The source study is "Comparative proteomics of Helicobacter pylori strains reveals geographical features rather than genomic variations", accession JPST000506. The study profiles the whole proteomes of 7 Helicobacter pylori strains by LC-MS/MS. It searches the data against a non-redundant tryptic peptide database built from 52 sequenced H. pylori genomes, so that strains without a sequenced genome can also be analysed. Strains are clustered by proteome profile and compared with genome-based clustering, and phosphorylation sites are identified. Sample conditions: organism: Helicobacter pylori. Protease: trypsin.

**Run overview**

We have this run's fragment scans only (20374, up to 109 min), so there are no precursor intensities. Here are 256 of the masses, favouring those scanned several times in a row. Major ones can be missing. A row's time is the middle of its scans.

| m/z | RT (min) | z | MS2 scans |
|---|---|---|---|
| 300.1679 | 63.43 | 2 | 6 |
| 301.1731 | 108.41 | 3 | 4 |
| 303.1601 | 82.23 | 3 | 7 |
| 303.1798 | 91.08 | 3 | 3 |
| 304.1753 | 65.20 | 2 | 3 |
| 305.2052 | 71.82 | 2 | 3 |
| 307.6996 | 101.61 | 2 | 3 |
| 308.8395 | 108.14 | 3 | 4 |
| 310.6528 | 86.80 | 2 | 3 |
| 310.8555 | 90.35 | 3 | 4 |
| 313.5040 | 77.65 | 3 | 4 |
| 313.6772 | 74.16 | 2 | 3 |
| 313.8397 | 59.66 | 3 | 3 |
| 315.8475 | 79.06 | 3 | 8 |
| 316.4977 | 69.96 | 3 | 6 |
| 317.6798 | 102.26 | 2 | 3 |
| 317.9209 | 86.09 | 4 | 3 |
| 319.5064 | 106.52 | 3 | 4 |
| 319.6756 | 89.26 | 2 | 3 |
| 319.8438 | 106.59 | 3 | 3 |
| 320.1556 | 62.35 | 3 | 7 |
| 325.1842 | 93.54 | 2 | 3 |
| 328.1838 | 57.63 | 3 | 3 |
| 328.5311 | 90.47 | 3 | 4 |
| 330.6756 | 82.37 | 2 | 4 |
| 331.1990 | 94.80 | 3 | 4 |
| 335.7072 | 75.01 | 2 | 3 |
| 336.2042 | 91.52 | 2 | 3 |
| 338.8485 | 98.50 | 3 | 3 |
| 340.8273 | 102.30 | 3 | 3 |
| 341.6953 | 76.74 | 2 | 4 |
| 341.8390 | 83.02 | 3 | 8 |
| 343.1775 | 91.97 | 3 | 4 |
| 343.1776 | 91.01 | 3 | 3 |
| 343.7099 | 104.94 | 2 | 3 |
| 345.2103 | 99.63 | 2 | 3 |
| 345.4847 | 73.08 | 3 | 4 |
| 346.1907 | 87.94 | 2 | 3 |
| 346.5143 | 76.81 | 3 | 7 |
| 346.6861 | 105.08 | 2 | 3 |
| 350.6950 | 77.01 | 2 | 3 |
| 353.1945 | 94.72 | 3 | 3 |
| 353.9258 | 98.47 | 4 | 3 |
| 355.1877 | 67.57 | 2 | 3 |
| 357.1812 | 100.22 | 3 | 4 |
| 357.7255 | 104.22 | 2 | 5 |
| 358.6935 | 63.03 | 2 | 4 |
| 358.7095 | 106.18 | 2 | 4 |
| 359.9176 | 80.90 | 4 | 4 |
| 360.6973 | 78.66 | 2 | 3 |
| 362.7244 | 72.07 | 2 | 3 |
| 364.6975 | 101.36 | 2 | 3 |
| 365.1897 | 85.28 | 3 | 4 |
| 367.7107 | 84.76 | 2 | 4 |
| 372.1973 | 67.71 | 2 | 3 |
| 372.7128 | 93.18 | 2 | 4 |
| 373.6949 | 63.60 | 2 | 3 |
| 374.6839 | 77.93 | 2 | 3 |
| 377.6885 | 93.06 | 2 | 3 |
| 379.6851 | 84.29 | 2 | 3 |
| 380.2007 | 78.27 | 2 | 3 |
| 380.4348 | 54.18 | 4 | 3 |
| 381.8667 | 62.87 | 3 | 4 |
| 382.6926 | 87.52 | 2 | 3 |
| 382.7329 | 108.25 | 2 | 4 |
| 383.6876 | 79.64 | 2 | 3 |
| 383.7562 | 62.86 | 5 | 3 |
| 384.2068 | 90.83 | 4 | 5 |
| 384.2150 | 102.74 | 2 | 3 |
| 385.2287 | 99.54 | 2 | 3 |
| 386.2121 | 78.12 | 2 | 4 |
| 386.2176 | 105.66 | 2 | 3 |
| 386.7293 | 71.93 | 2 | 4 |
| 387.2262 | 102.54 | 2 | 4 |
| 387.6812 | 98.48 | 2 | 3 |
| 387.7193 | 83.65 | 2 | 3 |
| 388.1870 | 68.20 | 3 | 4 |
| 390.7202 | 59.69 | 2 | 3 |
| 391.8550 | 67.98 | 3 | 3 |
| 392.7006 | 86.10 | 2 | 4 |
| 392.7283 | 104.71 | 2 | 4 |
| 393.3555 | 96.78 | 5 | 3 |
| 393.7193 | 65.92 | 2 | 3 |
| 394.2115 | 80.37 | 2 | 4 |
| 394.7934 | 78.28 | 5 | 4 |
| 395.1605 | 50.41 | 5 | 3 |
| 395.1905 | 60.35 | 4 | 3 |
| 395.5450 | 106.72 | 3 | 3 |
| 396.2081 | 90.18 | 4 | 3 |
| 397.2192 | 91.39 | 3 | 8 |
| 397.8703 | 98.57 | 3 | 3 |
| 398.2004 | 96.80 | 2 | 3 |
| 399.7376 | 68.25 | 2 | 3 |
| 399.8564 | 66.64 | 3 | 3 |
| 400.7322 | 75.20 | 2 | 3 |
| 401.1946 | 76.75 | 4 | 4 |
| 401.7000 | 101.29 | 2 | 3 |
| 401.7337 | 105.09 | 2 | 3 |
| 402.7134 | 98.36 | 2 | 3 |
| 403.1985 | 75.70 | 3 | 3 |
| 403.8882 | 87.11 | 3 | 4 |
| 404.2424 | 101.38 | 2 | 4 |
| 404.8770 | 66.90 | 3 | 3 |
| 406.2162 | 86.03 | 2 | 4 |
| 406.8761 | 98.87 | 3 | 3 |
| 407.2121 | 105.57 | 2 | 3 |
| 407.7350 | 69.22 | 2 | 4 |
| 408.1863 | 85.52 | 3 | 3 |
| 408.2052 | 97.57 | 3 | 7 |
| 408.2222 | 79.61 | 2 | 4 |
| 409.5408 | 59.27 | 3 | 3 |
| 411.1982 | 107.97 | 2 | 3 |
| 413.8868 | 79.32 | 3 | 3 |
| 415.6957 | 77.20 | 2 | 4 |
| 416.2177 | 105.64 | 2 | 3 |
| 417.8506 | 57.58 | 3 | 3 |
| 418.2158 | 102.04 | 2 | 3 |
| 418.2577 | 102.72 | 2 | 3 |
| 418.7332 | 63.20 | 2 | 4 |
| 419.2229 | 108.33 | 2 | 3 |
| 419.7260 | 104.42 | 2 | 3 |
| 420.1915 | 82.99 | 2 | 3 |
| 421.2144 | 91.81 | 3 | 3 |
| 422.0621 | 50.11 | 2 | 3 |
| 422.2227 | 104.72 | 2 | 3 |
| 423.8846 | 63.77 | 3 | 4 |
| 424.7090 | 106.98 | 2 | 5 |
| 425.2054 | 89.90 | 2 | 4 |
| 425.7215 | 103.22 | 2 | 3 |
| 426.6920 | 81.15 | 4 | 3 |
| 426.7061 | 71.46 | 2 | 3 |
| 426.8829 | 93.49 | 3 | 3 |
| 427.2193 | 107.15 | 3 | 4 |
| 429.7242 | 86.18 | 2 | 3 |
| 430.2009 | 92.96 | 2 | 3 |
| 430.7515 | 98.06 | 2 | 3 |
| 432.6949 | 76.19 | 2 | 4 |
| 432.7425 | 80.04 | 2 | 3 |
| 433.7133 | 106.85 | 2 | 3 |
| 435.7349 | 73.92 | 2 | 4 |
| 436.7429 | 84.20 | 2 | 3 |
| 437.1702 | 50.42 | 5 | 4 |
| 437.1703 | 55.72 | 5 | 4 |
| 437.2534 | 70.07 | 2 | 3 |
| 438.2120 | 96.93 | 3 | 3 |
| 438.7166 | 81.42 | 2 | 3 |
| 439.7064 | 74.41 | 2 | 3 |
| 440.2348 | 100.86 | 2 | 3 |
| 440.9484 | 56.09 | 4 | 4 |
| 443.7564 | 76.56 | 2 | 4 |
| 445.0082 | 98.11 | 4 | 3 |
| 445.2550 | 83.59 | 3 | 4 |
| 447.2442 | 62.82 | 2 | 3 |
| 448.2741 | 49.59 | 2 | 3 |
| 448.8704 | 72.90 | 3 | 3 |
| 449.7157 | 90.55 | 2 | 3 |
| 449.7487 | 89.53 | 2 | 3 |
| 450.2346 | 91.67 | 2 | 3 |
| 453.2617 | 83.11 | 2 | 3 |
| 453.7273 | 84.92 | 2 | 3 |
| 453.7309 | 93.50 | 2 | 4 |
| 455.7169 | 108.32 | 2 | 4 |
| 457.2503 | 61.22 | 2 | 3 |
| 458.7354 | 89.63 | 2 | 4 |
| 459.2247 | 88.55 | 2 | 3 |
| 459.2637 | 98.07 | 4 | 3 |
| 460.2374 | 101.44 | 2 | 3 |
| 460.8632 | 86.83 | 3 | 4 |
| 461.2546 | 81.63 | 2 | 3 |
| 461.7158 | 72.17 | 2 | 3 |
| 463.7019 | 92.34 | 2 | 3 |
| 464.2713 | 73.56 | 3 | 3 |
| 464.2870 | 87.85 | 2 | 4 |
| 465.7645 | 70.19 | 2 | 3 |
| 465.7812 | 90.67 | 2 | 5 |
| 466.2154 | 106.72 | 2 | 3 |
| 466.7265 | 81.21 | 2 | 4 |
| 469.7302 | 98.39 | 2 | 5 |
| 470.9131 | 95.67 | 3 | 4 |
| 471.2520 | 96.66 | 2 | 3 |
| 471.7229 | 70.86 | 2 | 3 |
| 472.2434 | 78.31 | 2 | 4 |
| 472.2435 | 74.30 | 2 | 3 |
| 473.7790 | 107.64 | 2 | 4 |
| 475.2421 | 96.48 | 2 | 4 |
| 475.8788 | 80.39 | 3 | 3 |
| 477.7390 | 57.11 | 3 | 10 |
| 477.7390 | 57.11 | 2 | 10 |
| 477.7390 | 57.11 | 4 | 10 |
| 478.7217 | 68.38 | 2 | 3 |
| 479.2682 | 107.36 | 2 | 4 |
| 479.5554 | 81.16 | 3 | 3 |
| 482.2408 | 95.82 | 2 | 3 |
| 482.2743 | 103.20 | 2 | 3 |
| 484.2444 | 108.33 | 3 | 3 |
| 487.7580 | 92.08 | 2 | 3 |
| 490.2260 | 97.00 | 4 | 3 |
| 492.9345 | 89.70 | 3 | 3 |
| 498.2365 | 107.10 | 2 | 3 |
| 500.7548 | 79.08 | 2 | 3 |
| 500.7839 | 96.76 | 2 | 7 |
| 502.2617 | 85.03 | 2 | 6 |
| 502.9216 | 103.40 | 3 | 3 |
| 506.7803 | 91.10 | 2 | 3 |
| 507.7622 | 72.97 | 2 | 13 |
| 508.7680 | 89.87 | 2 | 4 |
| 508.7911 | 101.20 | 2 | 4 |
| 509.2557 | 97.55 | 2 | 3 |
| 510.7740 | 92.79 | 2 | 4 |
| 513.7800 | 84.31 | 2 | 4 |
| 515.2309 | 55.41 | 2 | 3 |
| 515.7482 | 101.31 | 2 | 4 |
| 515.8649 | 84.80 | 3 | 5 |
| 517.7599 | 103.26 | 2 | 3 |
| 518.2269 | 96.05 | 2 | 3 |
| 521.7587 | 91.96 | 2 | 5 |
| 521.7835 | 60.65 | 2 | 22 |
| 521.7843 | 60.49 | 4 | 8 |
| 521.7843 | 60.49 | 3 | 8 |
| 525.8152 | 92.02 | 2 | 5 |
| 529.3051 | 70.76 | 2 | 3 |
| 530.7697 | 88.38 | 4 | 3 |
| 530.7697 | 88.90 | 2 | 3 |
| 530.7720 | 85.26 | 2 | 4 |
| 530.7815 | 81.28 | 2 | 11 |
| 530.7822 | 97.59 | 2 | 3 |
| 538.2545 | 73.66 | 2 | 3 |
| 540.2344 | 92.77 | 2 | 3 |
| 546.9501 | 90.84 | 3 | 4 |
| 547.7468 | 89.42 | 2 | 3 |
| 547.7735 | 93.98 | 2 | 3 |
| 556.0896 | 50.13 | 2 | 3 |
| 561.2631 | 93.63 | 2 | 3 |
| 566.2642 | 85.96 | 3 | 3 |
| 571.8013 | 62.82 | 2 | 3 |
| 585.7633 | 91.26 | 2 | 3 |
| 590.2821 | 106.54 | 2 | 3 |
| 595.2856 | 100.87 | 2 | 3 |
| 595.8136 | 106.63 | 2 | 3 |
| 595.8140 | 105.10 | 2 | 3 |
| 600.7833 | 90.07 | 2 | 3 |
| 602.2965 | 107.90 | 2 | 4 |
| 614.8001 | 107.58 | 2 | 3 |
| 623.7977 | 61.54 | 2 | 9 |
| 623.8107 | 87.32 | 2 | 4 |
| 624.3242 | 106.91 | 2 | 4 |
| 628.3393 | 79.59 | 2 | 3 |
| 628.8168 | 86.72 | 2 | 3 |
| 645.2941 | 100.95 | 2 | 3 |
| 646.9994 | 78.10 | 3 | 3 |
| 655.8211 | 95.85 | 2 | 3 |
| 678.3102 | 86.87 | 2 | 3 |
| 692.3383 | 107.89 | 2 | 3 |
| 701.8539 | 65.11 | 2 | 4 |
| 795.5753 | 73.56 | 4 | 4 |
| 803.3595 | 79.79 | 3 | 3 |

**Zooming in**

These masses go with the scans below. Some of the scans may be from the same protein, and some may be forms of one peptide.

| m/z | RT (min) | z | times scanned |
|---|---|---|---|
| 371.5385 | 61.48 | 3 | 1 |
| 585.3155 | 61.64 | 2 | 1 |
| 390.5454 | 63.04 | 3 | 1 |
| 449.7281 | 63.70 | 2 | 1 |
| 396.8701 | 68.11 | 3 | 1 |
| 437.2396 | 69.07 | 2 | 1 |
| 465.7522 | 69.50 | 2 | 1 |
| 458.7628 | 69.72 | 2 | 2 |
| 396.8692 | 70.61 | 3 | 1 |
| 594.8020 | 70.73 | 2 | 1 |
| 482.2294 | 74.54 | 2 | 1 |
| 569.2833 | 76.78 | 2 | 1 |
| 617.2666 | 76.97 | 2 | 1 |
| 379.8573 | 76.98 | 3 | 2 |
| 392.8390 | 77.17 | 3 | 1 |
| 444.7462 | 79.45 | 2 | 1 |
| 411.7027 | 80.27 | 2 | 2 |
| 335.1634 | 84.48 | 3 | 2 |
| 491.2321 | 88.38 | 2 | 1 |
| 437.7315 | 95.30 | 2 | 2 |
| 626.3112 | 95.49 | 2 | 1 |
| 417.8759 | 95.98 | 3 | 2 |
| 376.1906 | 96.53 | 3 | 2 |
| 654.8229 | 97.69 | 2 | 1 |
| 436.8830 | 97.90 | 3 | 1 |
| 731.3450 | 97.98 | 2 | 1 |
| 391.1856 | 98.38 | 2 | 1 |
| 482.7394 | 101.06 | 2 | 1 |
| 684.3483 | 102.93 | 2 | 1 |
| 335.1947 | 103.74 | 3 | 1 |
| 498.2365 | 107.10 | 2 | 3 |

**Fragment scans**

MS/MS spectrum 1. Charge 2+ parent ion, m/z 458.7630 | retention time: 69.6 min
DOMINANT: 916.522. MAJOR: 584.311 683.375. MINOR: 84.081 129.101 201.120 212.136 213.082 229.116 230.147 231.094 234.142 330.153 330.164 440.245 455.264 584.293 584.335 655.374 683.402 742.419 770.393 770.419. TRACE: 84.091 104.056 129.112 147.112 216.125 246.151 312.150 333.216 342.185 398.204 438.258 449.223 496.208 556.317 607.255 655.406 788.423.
Plausible peptides: {"(cam)-RQLEVSK": "60%"}
Peak assignments:
b4	584.311
b5	683.375
y1-H2O	129.101
y2	234.142
b6	770.419
Imm-K-NH3	84.081
a6	742.419
b3	455.264
y1	147.112
y3	333.216
Imm-R	129.112
a4	556.317
b2	342.185

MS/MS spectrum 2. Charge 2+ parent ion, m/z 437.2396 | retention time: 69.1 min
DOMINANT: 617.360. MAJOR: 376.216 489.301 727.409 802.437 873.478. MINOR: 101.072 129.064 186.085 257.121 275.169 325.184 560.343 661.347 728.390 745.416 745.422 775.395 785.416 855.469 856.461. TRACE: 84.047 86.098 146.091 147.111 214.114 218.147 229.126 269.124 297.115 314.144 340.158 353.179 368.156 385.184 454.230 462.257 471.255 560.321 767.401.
Plausible peptides: {"AGQGAITGAK": "99%"}
Peak assignments:
y7	617.360
y4	376.216
precursor	873.478
y8-H2O	727.409
y5	489.301
y9	802.437
y8-NH3	728.390
y3	275.169
y6	560.343
y9-NH3	785.416
b3	257.121
y8	745.422
a2	101.072
internal-GQ	186.085
b2	129.064
b4	314.144
b5	385.184
a3	229.126
b5-NH3	368.156
y2	218.147
y1	147.111
Imm-L/I	86.098
b4-NH3	297.115

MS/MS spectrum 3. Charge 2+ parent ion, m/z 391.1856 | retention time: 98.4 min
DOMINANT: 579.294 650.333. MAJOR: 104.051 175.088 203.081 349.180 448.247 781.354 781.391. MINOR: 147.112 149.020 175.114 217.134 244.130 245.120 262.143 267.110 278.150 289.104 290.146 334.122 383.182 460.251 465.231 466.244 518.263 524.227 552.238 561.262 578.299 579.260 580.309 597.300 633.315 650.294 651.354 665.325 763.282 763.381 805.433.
Plausible peptides: {"MAMVSSR": "98%"}
Peak assignments:
y5	579.294
y4	448.247
y3	349.180
b2	203.081
a2	175.088
Imm-M	104.051
b3	334.122
y2-NH3	245.120
y1	175.114
y5²⁺	290.146

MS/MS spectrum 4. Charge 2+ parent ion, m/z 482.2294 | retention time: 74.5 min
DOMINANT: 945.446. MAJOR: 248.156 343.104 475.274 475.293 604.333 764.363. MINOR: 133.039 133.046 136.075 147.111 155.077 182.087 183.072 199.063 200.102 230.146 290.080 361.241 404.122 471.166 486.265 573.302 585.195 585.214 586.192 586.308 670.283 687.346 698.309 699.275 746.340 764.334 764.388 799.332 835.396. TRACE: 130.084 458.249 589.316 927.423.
Plausible peptides: {"QAC(cam)ENLTK": "99%"}
Peak assignments:
y6	764.363
y5	604.333
b3-NH3	343.104
y2	248.156
y4	475.293
b6-NH3	699.275
internal-C(cam)EN	404.122
y1	147.111
y5-H2O	586.308
y6-H2O	746.340
internal-C(cam)E	290.080
b5-H2O	585.214
y3	361.241
y7	835.396
b5-NH3	586.192
y2-H2O	230.146
b4-H2O	471.166
b2	200.102
b7-H2O	799.332
y1-NH3	130.084

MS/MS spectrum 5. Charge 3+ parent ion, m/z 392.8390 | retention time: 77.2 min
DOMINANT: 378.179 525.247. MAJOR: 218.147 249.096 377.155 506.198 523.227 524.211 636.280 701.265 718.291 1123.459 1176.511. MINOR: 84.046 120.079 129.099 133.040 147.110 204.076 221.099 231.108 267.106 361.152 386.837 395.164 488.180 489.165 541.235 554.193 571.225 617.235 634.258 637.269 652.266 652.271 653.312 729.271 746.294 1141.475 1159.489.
Plausible peptides: {"EHQEQFC(cam)AK": "99%"}
Peak assignments:
y4	525.247
y3	378.179
precursor	1176.511
y2	218.147
b2-H2O	249.096
y5-NH3	636.280
b4-H2O	506.198
b4	524.211
b3-H2O	377.155
internal-HQEQ	523.227
b2	267.106
b3	395.164
b5	652.271
Imm-E-H2O	84.046
Imm-F	120.079
precursor-H2O³⁺	386.837
b5-H2O	634.258
y5	653.312
y3-NH3	361.152

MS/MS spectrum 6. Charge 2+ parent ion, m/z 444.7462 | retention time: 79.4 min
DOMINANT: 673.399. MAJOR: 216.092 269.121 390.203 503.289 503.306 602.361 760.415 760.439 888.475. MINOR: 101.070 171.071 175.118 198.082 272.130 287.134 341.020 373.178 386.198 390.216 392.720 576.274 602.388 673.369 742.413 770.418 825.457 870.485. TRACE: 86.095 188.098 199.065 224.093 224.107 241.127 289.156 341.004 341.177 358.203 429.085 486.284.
Plausible peptides: {"(cam)-ASAVITNR": "85%"}
Peak assignments:
y6	673.399
y4	503.289
y5	602.361
y7	760.439
b3-H2O	269.121
a1	101.070
b4	386.198
b3	287.134
y3	390.216
y7-H2O	742.413
y1	175.118
y3-NH3	373.178
y2-NH3	272.130
Imm-L/I	86.095

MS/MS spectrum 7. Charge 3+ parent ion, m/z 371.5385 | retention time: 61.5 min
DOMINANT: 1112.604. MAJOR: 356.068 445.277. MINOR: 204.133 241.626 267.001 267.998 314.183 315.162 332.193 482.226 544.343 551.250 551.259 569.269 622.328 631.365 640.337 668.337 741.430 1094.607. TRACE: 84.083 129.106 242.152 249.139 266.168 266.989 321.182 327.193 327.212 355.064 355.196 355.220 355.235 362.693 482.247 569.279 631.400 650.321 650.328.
Plausible peptides: {"HKTDSVIQGK": "99%"}
Peak assignments:
precursor	1112.604
y4	445.277
a6	640.337
y2	204.133
y3-NH3	315.162
y5	544.343
y3	332.193
b6	668.337
b5-H2O	551.259
y3-H2O	314.183
b5	569.269
b6-H2O	650.328
b2-NH3	249.139

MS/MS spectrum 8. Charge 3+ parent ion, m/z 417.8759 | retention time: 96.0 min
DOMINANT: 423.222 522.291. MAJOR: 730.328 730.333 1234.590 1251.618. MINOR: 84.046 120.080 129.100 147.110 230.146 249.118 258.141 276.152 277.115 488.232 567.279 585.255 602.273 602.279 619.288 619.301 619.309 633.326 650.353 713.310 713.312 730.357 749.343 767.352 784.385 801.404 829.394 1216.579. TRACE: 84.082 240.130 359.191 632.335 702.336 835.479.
Plausible peptides: {"TKEENQVFEK": "99%"}
Peak assignments:
y3	423.222
y4	522.291
precursor	1251.618
b6	730.333
y2	276.152
y2-H2O	258.141
b5	602.279
y5-NH3	633.326
y1	147.110
y1-H2O	129.100
b4	488.232
y5	650.353
b2	230.146
b5-NH3	585.255
b6-NH3	713.310
internal-FE	277.115
Imm-F	120.080
b7	829.394
y9-NH3²⁺	567.279
a7	801.404
y5-H2O	632.335
a6	702.336
b3	359.191

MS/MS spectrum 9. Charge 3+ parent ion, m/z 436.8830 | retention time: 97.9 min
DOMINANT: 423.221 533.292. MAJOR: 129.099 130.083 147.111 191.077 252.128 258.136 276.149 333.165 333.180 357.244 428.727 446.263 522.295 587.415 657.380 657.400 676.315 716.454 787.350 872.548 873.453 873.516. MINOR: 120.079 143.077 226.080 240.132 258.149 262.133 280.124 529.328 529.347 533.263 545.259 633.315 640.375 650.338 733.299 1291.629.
Plausible peptides: {"(cam)-TKEENQVFEK": "45%", "TK(cam)EENQVFEK": "10%", "TKEE(cam)NQVFEK": "10%", "TKE(cam)ENQVFEK": "10%"}
The doubt is over which residue is modified.
Peak assignments for the leading candidate:
y3	423.221
y4	522.295
y1	147.111
b6	787.350
y2	276.149
y1-NH3	130.083
Imm-F	120.079
b4	545.259
y5	650.338
y2-H2O	258.149
y5-NH3	633.315

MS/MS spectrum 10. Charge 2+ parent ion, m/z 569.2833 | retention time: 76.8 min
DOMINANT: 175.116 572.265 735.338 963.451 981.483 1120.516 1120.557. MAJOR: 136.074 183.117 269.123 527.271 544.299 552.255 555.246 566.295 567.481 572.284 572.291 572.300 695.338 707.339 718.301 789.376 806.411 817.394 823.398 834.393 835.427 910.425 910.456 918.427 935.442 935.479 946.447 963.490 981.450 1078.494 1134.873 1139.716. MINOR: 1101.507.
Plausible peptides: {"RASQEYVER": "99%"}
Peak assignments:
b6	735.338
y1	175.116
b8	963.451
y7	910.425
y8	981.450
y4	566.295
b5-NH3	555.246
b7-NH3	817.394
y5	695.338
Imm-Y	136.074
b5	572.284
y6	823.398

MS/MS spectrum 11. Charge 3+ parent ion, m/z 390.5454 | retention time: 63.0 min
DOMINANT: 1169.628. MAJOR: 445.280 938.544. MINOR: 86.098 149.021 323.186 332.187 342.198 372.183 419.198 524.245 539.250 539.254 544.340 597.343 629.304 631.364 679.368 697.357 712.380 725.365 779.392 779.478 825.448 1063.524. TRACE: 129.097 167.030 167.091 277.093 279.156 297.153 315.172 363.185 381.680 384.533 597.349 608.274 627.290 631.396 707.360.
Plausible peptides: {"H(cam)KTDSVIQGK": "35%", "(cam)-HKTDSVIQGK": "25%", "HK(cam)TDSVIQGK": "15%"}
The doubt is over which residue is modified.
Peak assignments for the leading candidate:
precursor	1169.628
y4	445.280
b4	539.254
Imm-L/I	86.098
y5	544.340
b6	725.365
y3	332.187
b2	323.186
b6-H2O	707.360
y3-NH3	315.172
b5-H2O	608.274
a1	167.091
b6²⁺	363.185

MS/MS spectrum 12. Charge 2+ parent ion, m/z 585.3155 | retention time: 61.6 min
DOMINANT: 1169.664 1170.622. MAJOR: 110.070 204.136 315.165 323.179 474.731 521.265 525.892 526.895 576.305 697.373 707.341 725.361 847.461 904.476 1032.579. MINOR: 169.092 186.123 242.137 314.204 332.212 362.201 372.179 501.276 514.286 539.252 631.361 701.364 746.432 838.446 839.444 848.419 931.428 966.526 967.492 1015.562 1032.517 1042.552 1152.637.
Plausible peptides: {"HK(cam)TDSVIQGK": "60%", "H(cam)KTDSVIQGK": "10%", "(cam)-HKTDSVIQGK": "5%"}
The doubt is over which residue is modified.
Peak assignments for the leading candidate:
y8	847.461
b2	323.179
y9	1032.579
b6	725.361
y3-NH3	315.165
y2	204.136
b6-H2O	707.341
Imm-H	110.070
precursor-H2O²⁺	576.305
y2-H2O	186.123
b7 iso1	839.444
b7	838.446
b4	539.252
y9-NH3	1015.562

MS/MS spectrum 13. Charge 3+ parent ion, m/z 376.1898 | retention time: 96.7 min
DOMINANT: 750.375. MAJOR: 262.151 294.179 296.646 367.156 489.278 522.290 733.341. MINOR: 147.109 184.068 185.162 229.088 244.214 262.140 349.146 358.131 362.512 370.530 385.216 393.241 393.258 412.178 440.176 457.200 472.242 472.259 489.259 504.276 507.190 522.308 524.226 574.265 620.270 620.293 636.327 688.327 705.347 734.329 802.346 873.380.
Plausible peptides: {"ENH(cam)SINISR": "20%", "(cam)-ENHSINISR": "10%", "E(cam)NHSINISR": "5%"}
The doubt is over which residue is modified.
Peak assignments for the leading candidate:
y2	262.151
y4	489.278
b5-H2O	620.270
b6-H2O	734.329
b4-H2O	507.190
y4-NH3	472.259

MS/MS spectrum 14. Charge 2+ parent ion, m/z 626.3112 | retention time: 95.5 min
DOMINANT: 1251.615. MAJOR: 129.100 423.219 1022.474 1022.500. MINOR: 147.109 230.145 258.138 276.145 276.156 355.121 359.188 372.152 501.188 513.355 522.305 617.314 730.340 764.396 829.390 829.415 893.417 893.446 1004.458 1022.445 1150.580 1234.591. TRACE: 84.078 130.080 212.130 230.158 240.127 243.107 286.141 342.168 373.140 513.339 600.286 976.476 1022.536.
Same neutral mass as scan 8, at another charge. Shared peaks include scan 8's b3, b6, y2 and y3.
Plausible peptides: {"TKEENQVFEK": "99%"}
Peak assignments:
y8	1022.474
y3	423.219
y7	893.446
y6	764.396
y9	1150.580
y8-H2O	1004.458
b7	829.415
b6	730.340
b3	359.188
precursor-H2O²⁺	617.314
internal-ENQ	372.152
y2	276.156
b3-NH3	342.168
b8	976.476

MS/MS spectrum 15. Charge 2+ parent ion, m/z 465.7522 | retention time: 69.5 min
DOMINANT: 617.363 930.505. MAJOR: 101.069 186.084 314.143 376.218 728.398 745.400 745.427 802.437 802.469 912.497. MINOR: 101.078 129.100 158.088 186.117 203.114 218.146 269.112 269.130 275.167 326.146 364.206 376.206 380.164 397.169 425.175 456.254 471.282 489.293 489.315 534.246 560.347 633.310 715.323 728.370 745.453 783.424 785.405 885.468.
Against scan 2, this peptide measures about 57.03 Da heavier. The peaks in common include scan 2's y2, y3, y4, y5, y6, y7, y8 and y9. Moved by the same mass: scan 2's b2 to 186.084, b3 to 314.143.
Plausible peptides: {"(cam)-AGQGAITGAK": "85%"}
Peak assignments:
y7	617.363
y9	802.437
y4	376.218
b2	186.084
a1	101.069
y8	745.427
y8-NH3	728.398
b3	314.143
y5	489.293
y6	560.347
y3	275.167
y9-NH3	785.405
y1-H2O	129.100
y8-H2O²⁺	364.206
b5-NH3	425.175
y2	218.146
y5-H2O	471.282

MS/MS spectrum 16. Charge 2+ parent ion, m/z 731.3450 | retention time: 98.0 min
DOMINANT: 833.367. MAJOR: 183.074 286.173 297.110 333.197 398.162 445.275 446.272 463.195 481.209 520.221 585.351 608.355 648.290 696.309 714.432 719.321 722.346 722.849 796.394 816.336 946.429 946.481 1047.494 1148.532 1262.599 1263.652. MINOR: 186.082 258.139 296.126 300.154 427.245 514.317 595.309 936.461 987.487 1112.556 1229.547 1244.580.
Plausible peptides: {"QANTTLNAQN(deam)EEK": "90%"}
Peak assignments:
y7	833.367
precursor-H2O²⁺ iso1	722.849
y9	1047.494
precursor-H2O²⁺	722.346
y8	946.429
y11	1262.599
y10	1148.532
y7-NH3	816.336
y5	648.290
b2-NH3	183.074
b4-NH3	398.162
y4	520.221
y6	719.321
b8-H2O	796.394
y11-H2O	1244.580

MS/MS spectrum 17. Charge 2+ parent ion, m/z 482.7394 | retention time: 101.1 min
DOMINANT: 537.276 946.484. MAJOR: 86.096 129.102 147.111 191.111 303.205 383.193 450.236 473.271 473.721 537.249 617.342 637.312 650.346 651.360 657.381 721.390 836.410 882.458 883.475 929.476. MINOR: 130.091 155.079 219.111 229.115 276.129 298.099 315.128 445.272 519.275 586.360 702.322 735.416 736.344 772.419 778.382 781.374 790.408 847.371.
Plausible peptides: {"QDALSM(ox)GVK": "99%"}
Peak assignments:
y5	537.276
y7	721.390
y5-CH4SO	473.271
Imm-L/I	86.096
y8	836.410
y4	450.236
y3	303.205
y1	147.111
y6	650.346
y1-H2O	129.102
b3	315.128
b3-NH3	298.099
y8-CH4SO	772.419

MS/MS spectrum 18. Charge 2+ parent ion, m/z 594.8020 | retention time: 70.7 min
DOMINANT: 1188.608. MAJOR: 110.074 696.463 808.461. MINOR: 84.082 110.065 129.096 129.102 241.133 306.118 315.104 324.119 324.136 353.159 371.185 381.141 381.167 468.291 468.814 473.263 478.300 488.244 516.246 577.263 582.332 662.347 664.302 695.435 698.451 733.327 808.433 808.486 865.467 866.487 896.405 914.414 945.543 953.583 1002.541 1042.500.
Plausible peptides: {"GEH(cam)PSVSYKK": "25%", "GE(cam)HPSVSYKK": "15%", "(cam)-GEHPSVSYKK": "5%"}
The doubt is over which residue is modified.
Peak assignments for the leading candidate:
precursor	1188.608
y7	808.461
Imm-H	110.074
y1-H2O	129.102
Imm-K-NH3	84.082
b9	1042.500
b6	664.302
b7-H2O	733.327
y8	1002.541
a3	353.159

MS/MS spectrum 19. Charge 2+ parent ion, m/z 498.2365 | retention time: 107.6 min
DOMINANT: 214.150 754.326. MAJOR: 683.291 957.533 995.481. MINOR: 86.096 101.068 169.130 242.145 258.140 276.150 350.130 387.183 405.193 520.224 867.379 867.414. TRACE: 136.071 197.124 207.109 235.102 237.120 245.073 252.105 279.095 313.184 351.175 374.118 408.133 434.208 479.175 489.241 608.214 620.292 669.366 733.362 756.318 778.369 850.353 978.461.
Plausible peptides: {"(cam)-AIAYDEEK": "85%"}
Peak assignments:
y6	754.326
y5	683.291
b2	242.145
y7	867.414
y4	520.224
y3-H2O	387.183
y2	276.150
y2-H2O	258.140
Imm-L/I	86.096
y3	405.193
b3	313.184
internal-DEE	374.118
internal-AYDE	479.175
internal-YD	279.095
y7²⁺	434.208
precursor-H2O²⁺	489.241
y4-NH3²⁺	252.105

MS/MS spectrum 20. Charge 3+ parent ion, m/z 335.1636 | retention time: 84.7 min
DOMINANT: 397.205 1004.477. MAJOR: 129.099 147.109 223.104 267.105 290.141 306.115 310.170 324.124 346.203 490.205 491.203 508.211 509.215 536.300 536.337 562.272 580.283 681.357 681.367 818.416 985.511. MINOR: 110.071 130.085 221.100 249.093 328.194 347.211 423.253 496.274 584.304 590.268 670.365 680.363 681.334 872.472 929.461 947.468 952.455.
Plausible peptides: {"GEHPSVSYK": "99%"}
Peak assignments:
y3	397.205
b3	324.124
y2	310.170
b5	508.211
y1	147.109
b3-H2O	306.115
b5-H2O	490.205
Imm-H	110.071
y1-NH3	130.085
y4	496.274
y6	680.363

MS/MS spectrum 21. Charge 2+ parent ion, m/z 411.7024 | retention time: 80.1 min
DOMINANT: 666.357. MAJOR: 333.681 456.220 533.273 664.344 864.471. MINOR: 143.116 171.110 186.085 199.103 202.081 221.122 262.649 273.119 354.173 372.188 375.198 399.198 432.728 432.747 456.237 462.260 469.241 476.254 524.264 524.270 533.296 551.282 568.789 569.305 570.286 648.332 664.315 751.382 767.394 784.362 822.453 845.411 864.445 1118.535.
Plausible peptides: {"ASMAEVSK": "90%"}
Peak assignments:
y6	664.344
y5	533.296
y4	462.260
Looks chimeric with: VANSPTPIGHDK, charge 3, m/z 412.55; its peaks: b4 372.188, y3 399.198, y4 456.220, b5 469.241, y5 569.305, b6 570.286, y6 666.357

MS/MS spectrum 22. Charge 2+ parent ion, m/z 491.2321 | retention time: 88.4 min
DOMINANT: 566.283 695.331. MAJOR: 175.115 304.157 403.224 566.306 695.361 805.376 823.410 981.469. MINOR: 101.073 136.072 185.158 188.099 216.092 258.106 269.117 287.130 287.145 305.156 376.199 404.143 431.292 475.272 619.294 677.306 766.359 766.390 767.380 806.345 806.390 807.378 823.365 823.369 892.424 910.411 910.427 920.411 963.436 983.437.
Relative to scan 10, the neutral mass is about 156.10 Da lighter. Shared peaks include that scan's y1, y4, y5 and y7.
Plausible peptides: {"ASQEYVER": "99%"}
Peak assignments:
y5	695.331
y4	566.283
y6-H2O	805.376
y3	403.224
y1	175.115
y2	304.157
b3-H2O	269.117
y6	823.369
y5-H2O	677.306
y7-H2O	892.424
b3	287.130
internal-QE	258.106
Imm-Y	136.072
y6-NH3	806.345
y7	910.427

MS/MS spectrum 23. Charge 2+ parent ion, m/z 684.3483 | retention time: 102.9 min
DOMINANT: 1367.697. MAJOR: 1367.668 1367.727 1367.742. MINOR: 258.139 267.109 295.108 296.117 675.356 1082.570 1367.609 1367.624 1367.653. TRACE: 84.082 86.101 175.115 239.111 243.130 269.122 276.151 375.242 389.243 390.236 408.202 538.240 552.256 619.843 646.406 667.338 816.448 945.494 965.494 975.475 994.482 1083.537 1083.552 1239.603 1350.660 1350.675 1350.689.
Plausible peptides: {"ERHEQIAEISR": "90%"}
Peak assignments:
precursor-H2O²⁺	675.356
y9	1082.570
y10²⁺	619.843
y7	816.448
b2-NH3	269.122
b4	552.256
y3	375.242
y8	945.494
b8-H2O	975.475

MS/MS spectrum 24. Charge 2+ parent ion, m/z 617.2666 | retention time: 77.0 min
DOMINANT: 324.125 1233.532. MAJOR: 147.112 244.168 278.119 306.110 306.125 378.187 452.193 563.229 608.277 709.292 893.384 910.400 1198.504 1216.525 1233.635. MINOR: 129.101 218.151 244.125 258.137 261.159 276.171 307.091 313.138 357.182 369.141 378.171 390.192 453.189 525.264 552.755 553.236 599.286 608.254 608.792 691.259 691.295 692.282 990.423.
Compared with scan 5, the neutral mass is about 57.02 Da heavier. Shared peaks include that scan's y2 and y3. Moved by the same mass: that scan's b2 to 324.125, b3 to 452.193, b5 to 709.292.
Plausible peptides: {"EH(cam)QEQFC(cam)AK": "60%", "(cam)-EHQEQFC(cam)AK": "10%"}
The doubt is over which residue is modified.
Peak assignments for the leading candidate:
precursor	1233.532
b2	324.125
y7	910.400
b5	709.292
b4-H2O	563.229
b2-H2O	306.125
y7-NH3	893.384
y3	378.187
y1	147.112
b3	452.193
precursor-H2O²⁺	608.254
y2	218.151
y8²⁺	552.755

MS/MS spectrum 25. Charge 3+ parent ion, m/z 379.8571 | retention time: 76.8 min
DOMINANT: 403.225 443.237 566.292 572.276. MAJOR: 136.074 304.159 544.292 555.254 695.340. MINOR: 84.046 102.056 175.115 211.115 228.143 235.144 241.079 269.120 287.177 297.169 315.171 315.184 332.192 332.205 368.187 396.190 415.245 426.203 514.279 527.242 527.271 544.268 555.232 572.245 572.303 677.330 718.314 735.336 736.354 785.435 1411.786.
Same neutral mass as scan 10, at another charge and at about the same time. The peaks in common include that scan's b5, b6, y1, y4 and y5.
Plausible peptides: {"RASQEYVER": "99%"}
Peak assignments:
y3	403.225
y4	566.292
b5	572.276
b4	443.237
y2	304.159
Imm-Y	136.074
b5-NH3	555.254
y5	695.340
y1	175.115
b3	315.171
y5-H2O	677.330
b3-H2O	297.169
b2	228.143
b6-NH3	718.314
b6	735.336
Imm-E	102.056
a3	287.177
b2-NH3	211.115
b4-NH3	426.203

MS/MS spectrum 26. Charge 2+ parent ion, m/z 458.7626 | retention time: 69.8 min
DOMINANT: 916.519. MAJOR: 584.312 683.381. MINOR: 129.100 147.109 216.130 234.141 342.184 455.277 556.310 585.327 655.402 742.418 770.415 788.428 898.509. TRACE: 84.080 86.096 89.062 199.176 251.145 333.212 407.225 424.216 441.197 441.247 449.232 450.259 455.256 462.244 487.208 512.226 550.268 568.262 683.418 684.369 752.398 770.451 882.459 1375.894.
Plausible peptides: {"(cam)-RQLEVSK": "65%"}
Peak assignments:
precursor	916.519
b4	584.312
b5	683.381
b6	770.415
y2	234.141
y1-H2O	129.100
a6	742.418
b3	455.277
b2	342.184
y3	333.212
b6-H2O	752.398
Imm-L/I	86.096
Imm-K-NH3	84.080

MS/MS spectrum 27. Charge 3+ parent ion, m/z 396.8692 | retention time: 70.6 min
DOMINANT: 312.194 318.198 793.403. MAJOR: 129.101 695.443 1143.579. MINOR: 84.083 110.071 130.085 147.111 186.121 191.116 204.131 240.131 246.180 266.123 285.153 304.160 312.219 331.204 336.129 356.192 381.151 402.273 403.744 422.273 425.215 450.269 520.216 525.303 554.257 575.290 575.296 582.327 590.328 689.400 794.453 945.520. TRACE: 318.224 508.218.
Plausible peptides: {"GEH(cam)PSVSYKK": "20%", "(cam)-GEHPSVSYKK": "10%", "GE(cam)HPSVSYKK": "10%"}
The doubt is over which residue is modified.
Peak assignments for the leading candidate:
y1-H2O	129.101
y4	525.303
Imm-H	110.071
y1	147.111
y1-NH3	130.085
b3	381.151

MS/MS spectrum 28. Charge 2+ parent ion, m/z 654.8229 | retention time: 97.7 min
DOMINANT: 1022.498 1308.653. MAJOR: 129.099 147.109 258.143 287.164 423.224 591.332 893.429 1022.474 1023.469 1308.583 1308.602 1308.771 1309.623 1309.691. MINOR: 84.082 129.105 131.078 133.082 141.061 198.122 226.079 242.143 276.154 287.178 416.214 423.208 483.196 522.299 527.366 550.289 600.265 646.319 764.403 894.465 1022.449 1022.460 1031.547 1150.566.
Compared with scan 14, the neutral mass is about 57.02 Da heavier. Recurring here: that scan's y2, y3, y6, y7, y8 and y9. Shifted by that mass: that scan's b3 to 416.214.
Plausible peptides: {"(cam)-TKEENQVFEK": "85%"}
Peak assignments:
y3	423.224
y8 iso1	1023.469
y8	1022.474
y2-H2O	258.143
y7	893.429
b3	416.214
y9	1150.566
precursor-NH3²⁺	646.319
y4	522.299
y2	276.154
Imm-K-NH3	84.082
y6	764.403

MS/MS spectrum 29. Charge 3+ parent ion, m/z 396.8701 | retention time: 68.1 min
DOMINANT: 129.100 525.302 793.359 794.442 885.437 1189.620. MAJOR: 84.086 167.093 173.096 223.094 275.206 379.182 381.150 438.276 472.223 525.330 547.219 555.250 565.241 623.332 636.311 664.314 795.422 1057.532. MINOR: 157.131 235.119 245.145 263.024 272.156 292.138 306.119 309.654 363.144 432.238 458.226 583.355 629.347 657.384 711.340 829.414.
Plausible peptides: {"GEH(cam)PSVSYKK": "30%", "(cam)-GEHPSVSYKK": "30%", "GE(cam)HPSVSYKK": "10%"}
The doubt is over which residue is modified.
Peak assignments for the leading candidate:
y4	525.302
b3	381.150
b5	565.241
a6	636.311
y2	275.206
b6	664.314
y3	438.276
b5-H2O	547.219
b3-H2O	363.144

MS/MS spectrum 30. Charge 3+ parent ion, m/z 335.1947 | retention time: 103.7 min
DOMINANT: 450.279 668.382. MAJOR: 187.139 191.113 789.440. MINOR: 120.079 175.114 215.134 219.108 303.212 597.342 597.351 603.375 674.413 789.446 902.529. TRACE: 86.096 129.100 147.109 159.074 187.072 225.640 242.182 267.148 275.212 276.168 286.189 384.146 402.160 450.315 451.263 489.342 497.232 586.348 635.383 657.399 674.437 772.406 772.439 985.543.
Plausible peptides: {"TLDANTLKK": "90%"}
Peak assignments:
y6	674.413
y8	902.529
y5	603.375
y7	789.446
y4	489.342
Imm-L/I	86.096
y7-NH3	772.406
b5-H2O	497.232
y5-NH3	586.348
y2	275.212
y6-NH3	657.399

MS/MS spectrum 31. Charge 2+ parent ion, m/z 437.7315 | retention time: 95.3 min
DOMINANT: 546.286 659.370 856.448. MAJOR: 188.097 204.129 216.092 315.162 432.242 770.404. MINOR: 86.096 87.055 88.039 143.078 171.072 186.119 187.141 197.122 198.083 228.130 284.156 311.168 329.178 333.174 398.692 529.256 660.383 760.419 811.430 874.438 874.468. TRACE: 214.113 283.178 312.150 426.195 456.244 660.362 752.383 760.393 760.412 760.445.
Plausible peptides: {"NTLNVEGK": "99%"}
Peak assignments:
y6	659.370
y5	546.286
y2	204.129
y4	432.242
y3-H2O	315.162
y3	333.174
b3-H2O	311.168
y7	760.419
y5-NH3	529.256
b3	329.178
b2-H2O	198.083
a1	87.055
Imm-L/I	86.096
internal-LNVE	456.244
b3-NH3	312.150
b4-NH3	426.195

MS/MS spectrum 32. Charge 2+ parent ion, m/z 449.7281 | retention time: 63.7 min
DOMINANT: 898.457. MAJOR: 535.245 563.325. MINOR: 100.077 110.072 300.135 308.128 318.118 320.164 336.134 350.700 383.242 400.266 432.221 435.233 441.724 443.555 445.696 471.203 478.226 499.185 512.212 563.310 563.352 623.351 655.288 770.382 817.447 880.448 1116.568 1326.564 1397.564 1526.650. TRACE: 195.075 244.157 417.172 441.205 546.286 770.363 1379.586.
Plausible peptides: {"(pyro)-QSHYRPK": "98%"}
Peak assignments:
y4	563.325
b3	336.134
y3	400.266
b5	655.288
y6-NH3	770.382
Imm-H	110.072
b3-H2O	318.118
y5²⁺	350.700
y3-NH3	383.242
b4	499.185

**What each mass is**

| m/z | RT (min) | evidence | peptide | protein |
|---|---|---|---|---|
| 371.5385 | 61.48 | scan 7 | HKTDSVIQGK | rpsA |
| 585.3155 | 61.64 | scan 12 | HK(cam)TDSVIQGK (uncertain) | rpsA, if the peptide is right |
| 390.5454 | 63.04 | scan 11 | H(cam)KTDSVIQGK (only a guess) | rpsA, if the peptide is right |
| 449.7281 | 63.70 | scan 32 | (pyro)-QSHYRPK | Peptidylprolyl isomerase (A0A1Q9J8C7) |
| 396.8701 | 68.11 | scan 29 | GEH(cam)PSVSYKK (only a guess) | rpsA, if the peptide is right |
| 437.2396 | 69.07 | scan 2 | AGQGAITGAK | porG |
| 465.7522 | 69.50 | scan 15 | (cam)-AGQGAITGAK | porG |
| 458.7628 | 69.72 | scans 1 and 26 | (cam)-RQLEVSK (uncertain) | rpsA, if the peptide is right |
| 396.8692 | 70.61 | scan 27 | GEH(cam)PSVSYKK (only a guess) | rpsA, if the peptide is right |
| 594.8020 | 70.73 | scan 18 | GEH(cam)PSVSYKK (only a guess) | rpsA, if the peptide is right |
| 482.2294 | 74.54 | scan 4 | QAC(cam)ENLTK | hcpE |
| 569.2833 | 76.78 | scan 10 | RASQEYVER | oipA |
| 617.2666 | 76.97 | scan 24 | EH(cam)QEQFC(cam)AK (uncertain) | Alcohol dehydrogenase (A0A1Q9J8M6), if the peptide is right |
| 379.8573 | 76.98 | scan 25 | RASQEYVER | oipA |
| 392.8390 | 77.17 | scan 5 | EHQEQFC(cam)AK | Alcohol dehydrogenase (A0A1Q9J8M6) |
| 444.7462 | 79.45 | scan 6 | (cam)-ASAVITNR | ppsA |
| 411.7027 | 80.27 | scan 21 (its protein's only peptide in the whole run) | ASMAEVSK | dppB (rests on one peptide) |
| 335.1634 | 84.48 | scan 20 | GEHPSVSYK | rpsA |
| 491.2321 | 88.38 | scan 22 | ASQEYVER | oipA |
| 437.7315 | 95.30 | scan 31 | NTLNVEGK | Lipoprotein (A0A7K1NZ10) |
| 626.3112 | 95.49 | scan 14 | TKEENQVFEK | a variant or close relative of ppsA |
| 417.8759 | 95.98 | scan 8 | TKEENQVFEK | a variant or close relative of ppsA |
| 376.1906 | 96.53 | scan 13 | ENH(cam)SINISR (only a guess) | rpsA, if the peptide is right |
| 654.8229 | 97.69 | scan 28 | (cam)-TKEENQVFEK | a variant or close relative of ppsA |
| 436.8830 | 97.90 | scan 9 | (cam)-TKEENQVFEK (only a guess) | a variant or close relative of ppsA, if the peptide is right |
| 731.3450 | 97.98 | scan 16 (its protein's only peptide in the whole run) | QANTTLNAQN(deam)EEK | DUF904 domain-containing protein (A0A3N5C890) (rests on one peptide) |
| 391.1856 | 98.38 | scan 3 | MAMVSSR | a variant or close relative of Metalloendopeptidase like protein (A0A377IRH3) |
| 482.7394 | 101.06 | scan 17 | QDALSM(ox)GVK | Alcohol dehydrogenase (A0A1Q9J8M6) |
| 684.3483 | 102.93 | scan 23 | ERHEQIAEISR | dnaB |
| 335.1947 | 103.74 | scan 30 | TLDANTLKK | oipA |
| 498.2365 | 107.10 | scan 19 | (cam)-AIAYDEEK | a variant or close relative of rpsA |

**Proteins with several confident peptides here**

- Scans 5 and 17: 2 peptides of Alcohol dehydrogenase (BIZ48_05780, A0A1Q9J8M6). These scans cover residues 103-111 and 214-222 of its 348 residues. Scan 24 may belong here too.
- Scans 6, 8, 14 and 28: 2 peptides of Phosphoenolpyruvate synthase (ppsA, P56070) or of its close relatives. Scan 9 may belong here too.
- Scans 7, 19 and 20: 3 peptides of Small ribosomal subunit protein bS1 (rpsA, P56008) or of its close relatives. Scans 1, 11, 12, 13, 18, 26, 27 and 29 may belong here too.
- Scans 10, 22, 25 and 30: 3 peptides of Outer inflammatory protein (oipA, A0A387K1W4). These scans cover residues 161-169 and 185-193 of its 304 residues.